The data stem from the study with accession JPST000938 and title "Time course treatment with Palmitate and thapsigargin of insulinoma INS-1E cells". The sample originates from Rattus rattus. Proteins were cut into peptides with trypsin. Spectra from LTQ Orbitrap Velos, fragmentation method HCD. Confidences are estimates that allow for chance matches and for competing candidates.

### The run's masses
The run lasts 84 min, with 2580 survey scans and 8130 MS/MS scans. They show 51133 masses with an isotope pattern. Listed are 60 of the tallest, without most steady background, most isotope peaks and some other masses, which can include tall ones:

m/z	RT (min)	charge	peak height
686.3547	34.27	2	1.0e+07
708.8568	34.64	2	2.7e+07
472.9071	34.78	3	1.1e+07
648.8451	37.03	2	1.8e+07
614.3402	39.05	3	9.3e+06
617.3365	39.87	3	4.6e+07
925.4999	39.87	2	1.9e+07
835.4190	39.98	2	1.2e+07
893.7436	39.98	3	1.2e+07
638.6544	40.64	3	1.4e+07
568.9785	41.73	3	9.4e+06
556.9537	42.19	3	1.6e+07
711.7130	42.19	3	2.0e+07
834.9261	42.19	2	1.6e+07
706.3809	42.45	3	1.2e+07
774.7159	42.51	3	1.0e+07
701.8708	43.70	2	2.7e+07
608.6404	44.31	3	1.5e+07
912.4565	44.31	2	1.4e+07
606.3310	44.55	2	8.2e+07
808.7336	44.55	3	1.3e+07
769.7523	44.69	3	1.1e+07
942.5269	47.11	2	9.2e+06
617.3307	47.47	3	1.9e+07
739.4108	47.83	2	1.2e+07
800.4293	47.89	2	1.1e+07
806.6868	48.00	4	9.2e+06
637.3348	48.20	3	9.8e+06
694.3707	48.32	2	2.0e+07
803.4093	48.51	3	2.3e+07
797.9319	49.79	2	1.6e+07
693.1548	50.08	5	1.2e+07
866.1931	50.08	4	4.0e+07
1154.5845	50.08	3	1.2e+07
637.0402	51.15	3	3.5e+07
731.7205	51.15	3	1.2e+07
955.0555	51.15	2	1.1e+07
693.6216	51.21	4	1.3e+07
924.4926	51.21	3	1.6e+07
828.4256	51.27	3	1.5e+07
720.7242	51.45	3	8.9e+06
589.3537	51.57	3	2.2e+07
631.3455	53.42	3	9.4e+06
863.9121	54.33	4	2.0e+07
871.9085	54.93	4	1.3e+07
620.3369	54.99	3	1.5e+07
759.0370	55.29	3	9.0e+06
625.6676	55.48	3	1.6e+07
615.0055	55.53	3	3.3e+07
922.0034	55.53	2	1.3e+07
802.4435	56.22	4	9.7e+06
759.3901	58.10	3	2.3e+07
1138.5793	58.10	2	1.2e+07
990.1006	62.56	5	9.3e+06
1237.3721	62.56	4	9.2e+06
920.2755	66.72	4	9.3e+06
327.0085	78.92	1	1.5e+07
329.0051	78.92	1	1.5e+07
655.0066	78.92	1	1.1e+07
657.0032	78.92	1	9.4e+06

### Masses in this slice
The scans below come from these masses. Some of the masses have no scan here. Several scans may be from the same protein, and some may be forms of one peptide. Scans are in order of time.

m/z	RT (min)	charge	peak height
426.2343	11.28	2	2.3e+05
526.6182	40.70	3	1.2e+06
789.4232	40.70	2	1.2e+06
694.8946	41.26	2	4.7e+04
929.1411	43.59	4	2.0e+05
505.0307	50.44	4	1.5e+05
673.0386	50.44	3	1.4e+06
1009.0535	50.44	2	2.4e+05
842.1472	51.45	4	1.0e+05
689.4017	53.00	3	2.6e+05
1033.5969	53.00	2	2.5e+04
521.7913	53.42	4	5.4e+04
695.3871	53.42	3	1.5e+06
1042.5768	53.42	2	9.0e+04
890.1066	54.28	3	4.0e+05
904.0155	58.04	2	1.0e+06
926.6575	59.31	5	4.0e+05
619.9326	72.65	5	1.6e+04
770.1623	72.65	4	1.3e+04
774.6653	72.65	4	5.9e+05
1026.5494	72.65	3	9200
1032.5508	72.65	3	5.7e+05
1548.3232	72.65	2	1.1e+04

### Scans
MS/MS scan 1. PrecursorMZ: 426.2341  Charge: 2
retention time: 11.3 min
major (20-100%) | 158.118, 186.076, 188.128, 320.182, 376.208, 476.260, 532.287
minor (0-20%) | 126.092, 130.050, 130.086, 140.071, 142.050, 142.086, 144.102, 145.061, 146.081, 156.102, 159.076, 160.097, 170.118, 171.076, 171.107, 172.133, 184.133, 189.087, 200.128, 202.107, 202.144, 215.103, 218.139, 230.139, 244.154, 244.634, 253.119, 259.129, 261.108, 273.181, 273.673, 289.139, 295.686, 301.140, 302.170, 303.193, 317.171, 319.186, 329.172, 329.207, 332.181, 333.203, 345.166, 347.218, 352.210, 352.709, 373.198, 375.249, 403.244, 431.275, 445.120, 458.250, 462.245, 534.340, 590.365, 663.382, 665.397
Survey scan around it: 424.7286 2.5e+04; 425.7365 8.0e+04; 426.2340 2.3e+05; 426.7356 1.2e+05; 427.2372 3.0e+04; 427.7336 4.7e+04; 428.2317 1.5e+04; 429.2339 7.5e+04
Ranked matches: none found

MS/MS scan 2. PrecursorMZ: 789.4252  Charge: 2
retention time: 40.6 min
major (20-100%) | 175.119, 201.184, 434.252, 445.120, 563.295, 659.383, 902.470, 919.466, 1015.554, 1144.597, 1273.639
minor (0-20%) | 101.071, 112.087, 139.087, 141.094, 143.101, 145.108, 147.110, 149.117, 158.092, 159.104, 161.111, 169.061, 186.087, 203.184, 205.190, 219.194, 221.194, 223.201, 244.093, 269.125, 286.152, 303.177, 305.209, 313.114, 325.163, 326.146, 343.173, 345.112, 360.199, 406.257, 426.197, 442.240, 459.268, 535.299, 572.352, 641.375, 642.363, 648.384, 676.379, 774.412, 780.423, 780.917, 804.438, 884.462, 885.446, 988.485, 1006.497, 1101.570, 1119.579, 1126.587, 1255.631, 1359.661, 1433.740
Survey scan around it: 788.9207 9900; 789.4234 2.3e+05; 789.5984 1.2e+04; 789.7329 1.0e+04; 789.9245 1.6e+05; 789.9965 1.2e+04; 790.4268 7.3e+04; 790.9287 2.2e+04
Ranked matches:
1. (itraq8)-EEIQDSLVGQR (confidence 99%)
From: Serine/threonine-protein kinase MARK2 (Mark2, O08679, Rattus norvegicus)
Assignments:
659.383  y(6)
434.252  b(1)
563.295  b(2)
175.119  y(1)
1015.554  y(9)
1144.597  y(10)
902.470  y(8)
919.466  b(5)
676.379  b(3)
360.199  y(3)
774.412  y(7)
1006.497  b(6)
343.173  y(3)-NH3
535.299  a(2)
459.268  y(4)
988.485  b(6)-H2O
804.438  b(4)
442.240  y(4)-NH3
186.087  GQ internal
572.352  y(5)
406.257  a(1)
648.384  a(3)
1119.579  b(7)
158.092  y(1)-NH3
885.446  y(8)-NH3
780.917  precursor-NH3++
1126.587  y(10)-H2O
286.152  y(2)-NH3
641.375  y(6)-H2O
244.093  QD internal
1101.570  b(7)-H2O
305.209  cleaved tag
780.423  precursor-H2O++
642.363  y(6)-NH3
303.177  y(2)
101.071  imm(Q)
112.087  imm(R-NH3)
884.462  y(8)-H2O

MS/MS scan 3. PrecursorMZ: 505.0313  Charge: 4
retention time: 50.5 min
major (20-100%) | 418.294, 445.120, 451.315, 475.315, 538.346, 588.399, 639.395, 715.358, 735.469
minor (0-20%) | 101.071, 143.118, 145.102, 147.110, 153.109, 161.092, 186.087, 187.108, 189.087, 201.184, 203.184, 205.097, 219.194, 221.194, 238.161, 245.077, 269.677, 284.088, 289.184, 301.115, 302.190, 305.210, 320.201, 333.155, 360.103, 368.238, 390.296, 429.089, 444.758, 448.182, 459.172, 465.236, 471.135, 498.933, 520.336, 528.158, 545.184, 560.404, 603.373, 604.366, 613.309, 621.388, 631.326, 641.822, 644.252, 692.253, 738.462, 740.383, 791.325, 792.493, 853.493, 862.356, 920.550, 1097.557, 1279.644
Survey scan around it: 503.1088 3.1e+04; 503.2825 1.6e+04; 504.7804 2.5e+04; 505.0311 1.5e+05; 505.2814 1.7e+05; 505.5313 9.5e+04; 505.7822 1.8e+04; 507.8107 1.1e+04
Ranked matches:
1. (itraq8)-IGIFGQDEDVTSK(itraq8) (confidence 99%)
From: Sarcoplasmic/endoplasmic reticulum calcium ATPase 2 (Atp2a2, P11507, Rattus norvegicus)
Assignments:
588.399  b(3)
475.315  b(2)
538.346  y(2)
639.395  y(3)
451.315  y(1)
418.294  b(1)
735.469  b(4)
715.358  y(10)++
269.677  y(2)++
560.404  a(3)
360.103  DED internal
305.210  cleaved tag
320.201  y(3)++
641.822  y(9)++
245.077  DE internal
738.462  y(4)
448.182  FGQD internal
920.550  b(6)
853.493  y(5)
1279.644  b(9)
301.115  GQD internal
186.087  GQ internal
792.493  b(5)
333.155  FGQ internal
613.309  y(8)++
189.087  TS internal
621.388  y(3)-H2O
459.172  DEDV internal
161.092  TS-CO internal
1097.557  y(7)
390.296  a(1)
205.097  FG internal
520.336  y(2)-H2O
101.071  imm(Q)

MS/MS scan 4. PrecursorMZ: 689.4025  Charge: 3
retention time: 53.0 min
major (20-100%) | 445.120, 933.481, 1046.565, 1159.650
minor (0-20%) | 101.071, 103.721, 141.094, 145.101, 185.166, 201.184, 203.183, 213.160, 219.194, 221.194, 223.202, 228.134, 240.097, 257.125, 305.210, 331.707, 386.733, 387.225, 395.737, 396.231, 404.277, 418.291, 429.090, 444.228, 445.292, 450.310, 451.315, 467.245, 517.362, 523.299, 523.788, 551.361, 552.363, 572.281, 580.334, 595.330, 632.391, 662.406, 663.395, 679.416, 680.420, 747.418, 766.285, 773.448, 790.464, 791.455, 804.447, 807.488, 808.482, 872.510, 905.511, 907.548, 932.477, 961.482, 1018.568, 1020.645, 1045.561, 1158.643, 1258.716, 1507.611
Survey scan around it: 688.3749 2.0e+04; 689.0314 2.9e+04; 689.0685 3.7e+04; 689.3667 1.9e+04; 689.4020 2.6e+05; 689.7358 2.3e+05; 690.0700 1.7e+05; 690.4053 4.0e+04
Ranked matches:
1. (itraq8)-VLDDGELLVQQTK(itraq8) (confidence 99%)
From: Vesicle-fusing ATPase (Nsf, Q9QUL6, Rattus norvegicus)
Assignments:
933.481  b(6)
1046.565  b(7)
1159.650  b(8)
552.363  y(2)
451.315  y(1)
395.737  y(4)-H2O++
680.420  y(3)
791.455  y(4)-NH3
808.482  y(4)
907.548  y(5)
404.277  b(1)
663.395  y(3)-NH3
1258.716  b(9)
790.464  y(4)-H2O
747.418  b(4)
228.134  VQ internal
662.406  y(3)-H2O
804.447  b(5)
517.362  b(2)
305.210  cleaved tag
632.391  b(3)
257.125  QQ internal
1018.568  a(7)
101.071  imm(Q)
331.707  y(3)-H2O++
185.166  LV-CO internal
213.160  LV internal
396.231  y(4)-NH3++

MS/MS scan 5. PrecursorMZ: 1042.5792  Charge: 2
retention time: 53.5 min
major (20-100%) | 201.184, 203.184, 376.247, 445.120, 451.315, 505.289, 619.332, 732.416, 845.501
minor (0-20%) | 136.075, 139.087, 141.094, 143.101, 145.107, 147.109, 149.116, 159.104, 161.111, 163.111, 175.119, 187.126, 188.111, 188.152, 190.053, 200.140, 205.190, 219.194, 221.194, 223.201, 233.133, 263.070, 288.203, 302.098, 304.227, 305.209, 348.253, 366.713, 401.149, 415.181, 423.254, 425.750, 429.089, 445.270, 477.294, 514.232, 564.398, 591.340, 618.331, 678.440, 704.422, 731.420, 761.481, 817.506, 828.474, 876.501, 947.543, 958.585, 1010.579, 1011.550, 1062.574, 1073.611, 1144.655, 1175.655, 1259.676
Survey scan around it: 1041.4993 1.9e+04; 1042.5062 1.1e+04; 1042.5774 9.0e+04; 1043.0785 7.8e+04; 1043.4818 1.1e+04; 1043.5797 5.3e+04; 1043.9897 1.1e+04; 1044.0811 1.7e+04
Ranked matches:
1. (itraq8)-AENLLLDADM(ox)NIK(itraq8) (confidence 99%)
From: Serine/threonine-protein kinase MARK2 (Mark2, O08679, Rattus norvegicus) (or a close relative)
Assignments:
619.332  b(3)
732.416  b(4)
376.247  b(1)
451.315  y(1)
845.501  b(5)
505.289  b(2)
704.422  a(4)
1073.611  b(7)
958.585  b(6)
761.481  y(4)-CH4SO
305.209  cleaved tag
564.398  y(2)
477.294  a(2)
591.340  a(3)
817.506  a(5)
1259.676  b(9)
947.543  y(6)-CH4SO
348.253  a(1)
678.440  y(3)
1062.574  y(7)-CH4SO
1144.655  b(8)
876.501  y(5)-CH4SO
1010.579  precursor-CH4SO++
1175.655  y(8)-CH4SO
828.474  b(5)-NH3
1011.550  y(6)
415.181  LDAD internal
302.098  DAD internal
263.070  DM(ox) internal

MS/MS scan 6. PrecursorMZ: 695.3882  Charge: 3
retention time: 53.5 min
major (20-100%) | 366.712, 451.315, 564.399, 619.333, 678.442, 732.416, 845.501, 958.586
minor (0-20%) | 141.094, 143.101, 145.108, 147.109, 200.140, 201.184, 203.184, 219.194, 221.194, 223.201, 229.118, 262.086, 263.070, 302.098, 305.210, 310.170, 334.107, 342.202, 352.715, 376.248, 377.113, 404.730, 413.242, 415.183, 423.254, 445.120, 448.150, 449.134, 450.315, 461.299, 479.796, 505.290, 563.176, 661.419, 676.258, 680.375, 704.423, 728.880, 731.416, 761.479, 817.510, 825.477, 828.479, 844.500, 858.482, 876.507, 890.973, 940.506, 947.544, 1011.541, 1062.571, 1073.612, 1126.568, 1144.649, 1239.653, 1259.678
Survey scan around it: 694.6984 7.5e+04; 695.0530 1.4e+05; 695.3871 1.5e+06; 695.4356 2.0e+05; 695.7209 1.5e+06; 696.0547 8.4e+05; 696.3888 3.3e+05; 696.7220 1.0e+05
Same neutral mass as scan 5, at another charge and at about the same time. The peaks in common include scan 5's b(6), b(7), b(8), b(9), y(1), y(2), y(3) and y(6).
Ranked matches:
1. (itraq8)-AENLLLDADM(ox)NIK(itraq8) (confidence 99%)
From: Serine/threonine-protein kinase MARK2 (Mark2, O08679, Rattus norvegicus) (or a close relative)
Assignments:
451.315  y(1)
732.416  b(4)
845.501  b(5)
619.333  b(3)
958.586  b(6)
564.399  y(2)
678.442  y(3)
1073.612  b(7)
376.248  b(1)
505.290  b(2)
704.423  a(4)
940.506  y(5)
1126.568  y(7)
1144.649  b(8)
263.070  DM(ox) internal
825.477  y(4)
377.113  DM(ox)N internal
876.507  y(5)-CH4SO
305.210  cleaved tag
415.183  LDAD internal
229.118  LD internal
1259.678  b(9)
302.098  DAD internal
761.479  y(4)-CH4SO
262.086  M(ox)N internal
1062.571  y(7)-CH4SO
342.202  LLD internal
449.134  DADM(ox) internal
1011.541  y(6)
661.419  y(3)-NH3
334.107  ADM(ox) internal
817.510  a(5)
413.242  y(4)++
947.544  y(6)-CH4SO
404.730  y(4)-NH3++
1239.653  y(8)
448.150  ADM(ox)N internal
828.479  b(5)-NH3

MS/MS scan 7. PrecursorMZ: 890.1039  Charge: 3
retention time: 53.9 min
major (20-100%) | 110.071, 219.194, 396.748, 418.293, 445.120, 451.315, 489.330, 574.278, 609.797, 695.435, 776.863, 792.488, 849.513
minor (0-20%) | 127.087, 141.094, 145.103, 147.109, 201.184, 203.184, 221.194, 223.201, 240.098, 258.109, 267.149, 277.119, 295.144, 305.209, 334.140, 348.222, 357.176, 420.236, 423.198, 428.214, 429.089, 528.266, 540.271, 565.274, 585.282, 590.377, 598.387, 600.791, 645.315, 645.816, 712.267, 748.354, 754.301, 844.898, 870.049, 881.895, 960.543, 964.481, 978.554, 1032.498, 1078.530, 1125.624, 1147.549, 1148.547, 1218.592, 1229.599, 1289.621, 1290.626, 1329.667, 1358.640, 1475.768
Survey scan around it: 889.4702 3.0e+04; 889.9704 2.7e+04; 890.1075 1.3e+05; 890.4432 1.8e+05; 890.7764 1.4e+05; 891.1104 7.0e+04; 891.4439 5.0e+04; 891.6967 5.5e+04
Ranked matches: no reliable match

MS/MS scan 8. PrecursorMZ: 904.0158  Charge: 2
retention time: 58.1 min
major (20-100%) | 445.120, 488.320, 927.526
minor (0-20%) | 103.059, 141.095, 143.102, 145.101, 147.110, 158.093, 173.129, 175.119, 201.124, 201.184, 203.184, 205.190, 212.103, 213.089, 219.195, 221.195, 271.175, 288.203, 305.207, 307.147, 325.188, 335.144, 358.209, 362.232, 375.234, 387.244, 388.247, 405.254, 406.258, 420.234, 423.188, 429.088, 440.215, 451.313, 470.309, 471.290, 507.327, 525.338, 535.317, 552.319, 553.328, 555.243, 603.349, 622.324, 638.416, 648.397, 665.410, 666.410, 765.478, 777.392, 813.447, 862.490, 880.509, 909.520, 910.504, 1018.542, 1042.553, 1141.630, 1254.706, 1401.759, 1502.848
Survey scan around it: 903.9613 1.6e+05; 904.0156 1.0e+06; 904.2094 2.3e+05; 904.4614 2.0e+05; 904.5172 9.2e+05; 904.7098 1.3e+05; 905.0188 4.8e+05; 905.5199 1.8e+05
Ranked matches:
1. (itraq8)-TFLVDPNLDLSIR (confidence 99%)
From: Gamma-tubulin complex component (Tubgcp2, A6HXD6, Rattus norvegicus)
Assignments:
927.526  y(8)
488.320  y(4)
175.119  y(1)
880.509  b(5)
440.215  DPNL internal
666.410  b(3)
553.328  b(2)
406.258  b(1)
535.317  b(2)-H2O
765.478  b(4)
212.103  PN internal
638.416  a(3)
1254.706  y(11)
525.338  a(2)
1042.553  y(9)
325.188  PNL internal
910.504  y(8)-NH3
375.234  y(3)
909.520  y(8)-H2O
1141.630  y(10)
648.397  b(3)-H2O
158.093  y(1)-NH3
305.207  cleaved tag
288.203  y(2)
470.309  y(4)-H2O
271.175  y(2)-NH3
862.490  b(5)-H2O
1401.759  y(12)
358.209  y(3)-NH3
603.349  y(5)
813.447  y(7)-NH3
471.290  y(4)-NH3
201.124  LS internal
173.129  LS-CO internal
213.089  DP internal

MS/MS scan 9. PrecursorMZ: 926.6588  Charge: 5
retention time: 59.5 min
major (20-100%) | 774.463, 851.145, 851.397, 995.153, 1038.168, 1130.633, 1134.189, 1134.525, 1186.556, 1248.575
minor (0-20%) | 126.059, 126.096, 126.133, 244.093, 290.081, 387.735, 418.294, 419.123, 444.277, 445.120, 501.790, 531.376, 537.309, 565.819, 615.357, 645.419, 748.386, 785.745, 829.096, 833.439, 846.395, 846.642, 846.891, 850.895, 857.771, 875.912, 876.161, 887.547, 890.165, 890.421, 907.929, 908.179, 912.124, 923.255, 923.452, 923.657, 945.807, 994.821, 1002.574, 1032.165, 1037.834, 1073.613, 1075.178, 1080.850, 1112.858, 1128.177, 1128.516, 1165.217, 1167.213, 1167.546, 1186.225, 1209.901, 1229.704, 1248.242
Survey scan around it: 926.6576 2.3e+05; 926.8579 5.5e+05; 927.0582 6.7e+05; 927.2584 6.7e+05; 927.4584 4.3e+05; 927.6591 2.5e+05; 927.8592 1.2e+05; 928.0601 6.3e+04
Ranked matches:
1. (itraq8)-ILNEIDAGVC(cam)EEM(ox)TYSEIEQRYPEEFALRDQEK(itraq8) (confidence 99%)
From: 6-phosphofructo-2-kinase/fructose-2,6-bisphosphatase 2 (Pfkfb2, Q9JJH5, Rattus norvegicus)
Assignments:
1134.525  y(24)+++ 13C
1134.189  y(24)+++
1186.556  y(26)+++ 13C
1038.168  y(22)+++ 13C
1130.633  b(8)
774.463  b(4)
995.153  y(21)+++ 13C
1248.575  y(28)+++ 13C
1080.850  y(23)+++
418.294  b(1)
1229.704  b(9)
1002.574  b(6)
1037.834  y(22)+++
887.547  b(5)
1073.613  b(7)
945.807  y(20)+++
531.376  b(2)
994.821  y(21)+++
912.124  y(19)+++
1167.546  y(25)+++ 13C
857.771  y(18)+++
1186.225  y(26)+++
645.419  b(3)
1248.242  y(28)+++
833.439  y(11)++
923.657  precursor-NH3^5 13C2
244.093  DAG internal
923.452  precursor-NH3^5 13C
419.123  C(cam)EE internal
1209.901  y(27)+++
785.745  y(16)+++
1167.213  y(25)+++
923.255  precursor-NH3^5

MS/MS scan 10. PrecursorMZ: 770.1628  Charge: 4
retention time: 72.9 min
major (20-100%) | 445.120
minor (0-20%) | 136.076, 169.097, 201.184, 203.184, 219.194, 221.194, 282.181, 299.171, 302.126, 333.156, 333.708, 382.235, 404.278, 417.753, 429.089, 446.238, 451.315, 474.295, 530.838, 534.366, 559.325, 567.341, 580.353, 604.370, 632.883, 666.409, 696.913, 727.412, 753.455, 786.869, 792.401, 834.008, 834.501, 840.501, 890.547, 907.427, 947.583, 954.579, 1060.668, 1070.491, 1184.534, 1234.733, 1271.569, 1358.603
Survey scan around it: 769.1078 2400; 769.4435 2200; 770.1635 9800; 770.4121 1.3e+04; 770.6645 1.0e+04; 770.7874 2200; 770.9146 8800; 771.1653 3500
Ranked matches:
1. (itraq8)-VYVPALIFGQLLTSSNYDDD(-h2o)EK(itraq8) (confidence 40%)
2. (itraq8)-VYVPALIFGQLLTSSNYDD(-h2o)DEK(itraq8) (confidence 40%)
3. none of these (confidence 20%)
Same sequence; the site is what is uncertain.
From: DNA topoisomerase 2 (Top2b, A0A8I5Y7L4, Rattus norvegicus)
Assignments, assuming the first:
666.409  b(3)
947.583  b(6)
907.427  y(5)
834.501  b(5)
451.315  y(1)
1060.668  b(7)
567.341  b(2)
792.401  y(4)
136.076  imm(Y)
333.156  FGQ internal
1070.491  y(6)
404.278  b(1)
282.181  PAL internal
1184.534  y(7)
446.238  IFGQ internal
1358.603  y(9)
299.171  GQL internal
1271.569  y(8)
786.869  y(11)++
580.353  y(2)

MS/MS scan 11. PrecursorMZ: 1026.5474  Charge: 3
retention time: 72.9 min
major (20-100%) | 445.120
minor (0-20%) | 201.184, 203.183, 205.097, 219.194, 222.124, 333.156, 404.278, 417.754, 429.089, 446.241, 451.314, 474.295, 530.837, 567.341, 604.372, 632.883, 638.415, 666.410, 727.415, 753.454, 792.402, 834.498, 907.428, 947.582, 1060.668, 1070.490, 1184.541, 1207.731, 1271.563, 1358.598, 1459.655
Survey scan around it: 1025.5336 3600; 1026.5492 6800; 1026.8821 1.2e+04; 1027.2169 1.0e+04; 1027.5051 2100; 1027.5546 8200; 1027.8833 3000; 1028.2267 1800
Ranked matches:
1. (itraq8)-VYVPALIFGQLLTSSNYDD(-h2o)DEK(itraq8) (confidence 35%)
2. (itraq8)-VYVPALIFGQLLTSSNYDDD(-h2o)EK(itraq8) (confidence 35%)
3. (itraq8)-VYVPALIFGQLLTSSNYDDDE(-h2o)K(itraq8) (confidence 10%)
4. (itraq8)-VYVPALIFGQLLTSSNYD(-h2o)DDEK(itraq8) (confidence 5%)
Same sequence; the site is what is uncertain.
From: DNA topoisomerase 2 (Top2b, A0A8I5Y7L4, Rattus norvegicus)
Assignments, assuming the first:
1060.668  b(7)
947.582  b(6)
666.410  b(3)
333.156  FGQ internal
834.498  b(5)
567.341  b(2)
404.278  b(1)
907.428  y(5)
1070.490  y(6)
1271.563  y(8)
1184.541  y(7)
446.241  IFGQ internal
451.314  y(1)
1358.598  y(9)
1207.731  b(8)
792.402  y(4)
1459.655  y(10)
638.415  a(3)

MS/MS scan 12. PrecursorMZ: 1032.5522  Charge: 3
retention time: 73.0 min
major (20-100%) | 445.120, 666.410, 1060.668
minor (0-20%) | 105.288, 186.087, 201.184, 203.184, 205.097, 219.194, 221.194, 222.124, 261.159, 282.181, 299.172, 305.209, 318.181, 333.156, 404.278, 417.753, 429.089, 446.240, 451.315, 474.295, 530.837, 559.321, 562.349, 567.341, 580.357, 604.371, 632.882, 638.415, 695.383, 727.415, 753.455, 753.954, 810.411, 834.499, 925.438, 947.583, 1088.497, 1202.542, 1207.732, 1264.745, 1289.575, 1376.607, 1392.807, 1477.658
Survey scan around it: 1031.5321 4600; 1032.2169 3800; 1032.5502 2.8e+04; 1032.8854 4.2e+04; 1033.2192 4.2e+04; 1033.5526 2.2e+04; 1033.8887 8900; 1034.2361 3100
Ranked matches:
1. (itraq8)-VYVPALIFGQLLTSSNYDDDEK(itraq8) (confidence 99%)
From: DNA topoisomerase 2 (Top2b, A0A8I5Y7L4, Rattus norvegicus)
Assignments:
666.410  b(3)
1060.668  b(7)
947.583  b(6)
333.156  FGQ internal
834.499  b(5)
567.341  b(2)
404.278  b(1)
451.315  y(1)
925.438  y(5)
580.357  y(2)
1088.497  y(6)
695.383  y(3)
1289.575  y(8)
810.411  y(4)
1207.732  b(8)
1202.542  y(7)
1376.607  y(9)
446.240  IFGQ internal
638.415  a(3)
299.172  GQL internal
1477.658  y(10)
305.209  cleaved tag
1392.807  b(10)
562.349  y(2)-H2O
1264.745  b(9)
282.181  PAL internal
318.181  IFG internal

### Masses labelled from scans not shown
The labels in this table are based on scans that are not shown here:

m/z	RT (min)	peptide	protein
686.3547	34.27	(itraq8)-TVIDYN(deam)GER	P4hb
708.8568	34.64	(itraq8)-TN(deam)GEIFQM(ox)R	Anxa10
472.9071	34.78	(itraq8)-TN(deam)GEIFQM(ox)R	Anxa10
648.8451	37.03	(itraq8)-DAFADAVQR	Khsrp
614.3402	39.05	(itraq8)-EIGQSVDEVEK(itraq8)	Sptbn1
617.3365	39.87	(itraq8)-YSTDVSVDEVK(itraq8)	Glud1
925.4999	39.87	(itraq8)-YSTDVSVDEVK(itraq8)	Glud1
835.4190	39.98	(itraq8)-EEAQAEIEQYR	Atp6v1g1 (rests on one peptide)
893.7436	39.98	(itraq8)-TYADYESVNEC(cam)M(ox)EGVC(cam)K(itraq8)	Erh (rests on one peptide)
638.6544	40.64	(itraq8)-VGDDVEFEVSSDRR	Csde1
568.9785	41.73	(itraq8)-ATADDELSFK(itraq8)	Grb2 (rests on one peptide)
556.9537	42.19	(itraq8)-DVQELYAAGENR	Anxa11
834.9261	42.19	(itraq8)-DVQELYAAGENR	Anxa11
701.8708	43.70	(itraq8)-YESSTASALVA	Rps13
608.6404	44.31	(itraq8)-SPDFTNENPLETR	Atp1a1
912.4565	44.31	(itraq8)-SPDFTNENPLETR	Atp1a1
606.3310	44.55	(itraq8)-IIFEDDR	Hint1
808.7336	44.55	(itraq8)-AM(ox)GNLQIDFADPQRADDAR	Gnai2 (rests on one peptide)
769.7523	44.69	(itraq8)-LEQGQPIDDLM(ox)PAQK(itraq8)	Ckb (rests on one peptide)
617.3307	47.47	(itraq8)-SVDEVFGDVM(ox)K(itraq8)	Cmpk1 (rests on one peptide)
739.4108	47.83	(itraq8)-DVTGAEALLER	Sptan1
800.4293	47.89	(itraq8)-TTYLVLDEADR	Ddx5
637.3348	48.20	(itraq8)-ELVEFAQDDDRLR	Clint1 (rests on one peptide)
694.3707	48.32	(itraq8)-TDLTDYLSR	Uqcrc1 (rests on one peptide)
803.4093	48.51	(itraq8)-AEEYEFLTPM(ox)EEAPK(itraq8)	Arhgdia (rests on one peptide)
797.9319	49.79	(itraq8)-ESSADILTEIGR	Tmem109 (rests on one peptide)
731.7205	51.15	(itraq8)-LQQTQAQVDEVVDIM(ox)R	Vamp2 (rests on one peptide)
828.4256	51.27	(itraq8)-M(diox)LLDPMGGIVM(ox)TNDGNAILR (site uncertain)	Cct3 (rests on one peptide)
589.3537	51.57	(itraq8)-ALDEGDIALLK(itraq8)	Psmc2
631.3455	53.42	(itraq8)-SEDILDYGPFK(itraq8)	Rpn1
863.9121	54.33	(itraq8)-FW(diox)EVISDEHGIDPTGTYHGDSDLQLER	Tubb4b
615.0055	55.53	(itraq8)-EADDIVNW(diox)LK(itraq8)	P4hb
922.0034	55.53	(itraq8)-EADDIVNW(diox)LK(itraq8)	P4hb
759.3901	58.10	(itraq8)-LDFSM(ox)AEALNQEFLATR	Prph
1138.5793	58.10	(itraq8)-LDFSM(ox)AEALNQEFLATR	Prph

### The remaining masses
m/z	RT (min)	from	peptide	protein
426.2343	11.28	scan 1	unknown	-
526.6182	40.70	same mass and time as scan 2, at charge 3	(itraq8)-EEIQDSLVGQR	Mark2
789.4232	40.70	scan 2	(itraq8)-EEIQDSLVGQR	Mark2
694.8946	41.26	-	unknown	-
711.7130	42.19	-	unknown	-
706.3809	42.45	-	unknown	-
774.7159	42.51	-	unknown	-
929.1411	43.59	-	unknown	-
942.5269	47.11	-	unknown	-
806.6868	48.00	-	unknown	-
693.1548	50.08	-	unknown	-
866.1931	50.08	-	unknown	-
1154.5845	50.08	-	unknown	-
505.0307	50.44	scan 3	(itraq8)-IGIFGQDEDVTSK(itraq8)	Atp2a2
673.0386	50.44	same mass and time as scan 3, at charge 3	(itraq8)-IGIFGQDEDVTSK(itraq8)	Atp2a2
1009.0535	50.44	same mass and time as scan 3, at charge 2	(itraq8)-IGIFGQDEDVTSK(itraq8)	Atp2a2
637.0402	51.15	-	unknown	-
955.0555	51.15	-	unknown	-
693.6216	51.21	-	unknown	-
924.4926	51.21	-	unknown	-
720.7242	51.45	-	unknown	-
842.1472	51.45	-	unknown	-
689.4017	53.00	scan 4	(itraq8)-VLDDGELLVQQTK(itraq8)	Nsf
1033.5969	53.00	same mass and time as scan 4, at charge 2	(itraq8)-VLDDGELLVQQTK(itraq8)	Nsf
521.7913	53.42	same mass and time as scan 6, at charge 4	(itraq8)-AENLLLDADM(ox)NIK(itraq8)	Mark2 (or a close relative)
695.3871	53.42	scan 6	(itraq8)-AENLLLDADM(ox)NIK(itraq8)	Mark2 (or a close relative)
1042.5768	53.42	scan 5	(itraq8)-AENLLLDADM(ox)NIK(itraq8)	Mark2 (or a close relative)
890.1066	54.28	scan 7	unknown	-
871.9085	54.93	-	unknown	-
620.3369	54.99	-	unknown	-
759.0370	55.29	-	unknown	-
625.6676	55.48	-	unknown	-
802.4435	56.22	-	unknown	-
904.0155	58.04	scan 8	(itraq8)-TFLVDPNLDLSIR	Tubgcp2
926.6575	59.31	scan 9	(itraq8)-ILNEIDAGVC(cam)EEM(ox)TYSEIEQRYPEEFALRDQEK(itraq8)	Pfkfb2
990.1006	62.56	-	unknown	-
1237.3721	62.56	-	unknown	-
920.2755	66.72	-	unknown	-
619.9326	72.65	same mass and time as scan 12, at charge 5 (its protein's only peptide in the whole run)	(itraq8)-VYVPALIFGQLLTSSNYDDDEK(itraq8)	Top2b (rests on one peptide)
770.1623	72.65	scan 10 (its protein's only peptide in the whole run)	(itraq8)-VYVPALIFGQLLTSSNYDDD(-h2o)EK(itraq8) (site uncertain)	Top2b (rests on one peptide)
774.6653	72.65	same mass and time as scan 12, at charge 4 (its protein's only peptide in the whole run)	(itraq8)-VYVPALIFGQLLTSSNYDDDEK(itraq8)	Top2b (rests on one peptide)
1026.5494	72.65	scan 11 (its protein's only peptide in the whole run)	(itraq8)-VYVPALIFGQLLTSSNYDD(-h2o)DEK(itraq8) (site uncertain)	Top2b (rests on one peptide)
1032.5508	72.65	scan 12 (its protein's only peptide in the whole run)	(itraq8)-VYVPALIFGQLLTSSNYDDDEK(itraq8)	Top2b (rests on one peptide)
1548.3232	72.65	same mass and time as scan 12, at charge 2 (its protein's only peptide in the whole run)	(itraq8)-VYVPALIFGQLLTSSNYDDDEK(itraq8)	Top2b (rests on one peptide)
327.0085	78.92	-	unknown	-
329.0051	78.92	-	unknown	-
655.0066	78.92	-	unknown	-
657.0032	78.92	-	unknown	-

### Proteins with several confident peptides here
- Scans 2, 5 and 6: 2 peptides of Serine/threonine-protein kinase MARK2 (Mark2, O08679, Rattus norvegicus). These scans cover residues 178-190 and 340-350 of its 722 residues. 1 of the peptides could also come from a close relative.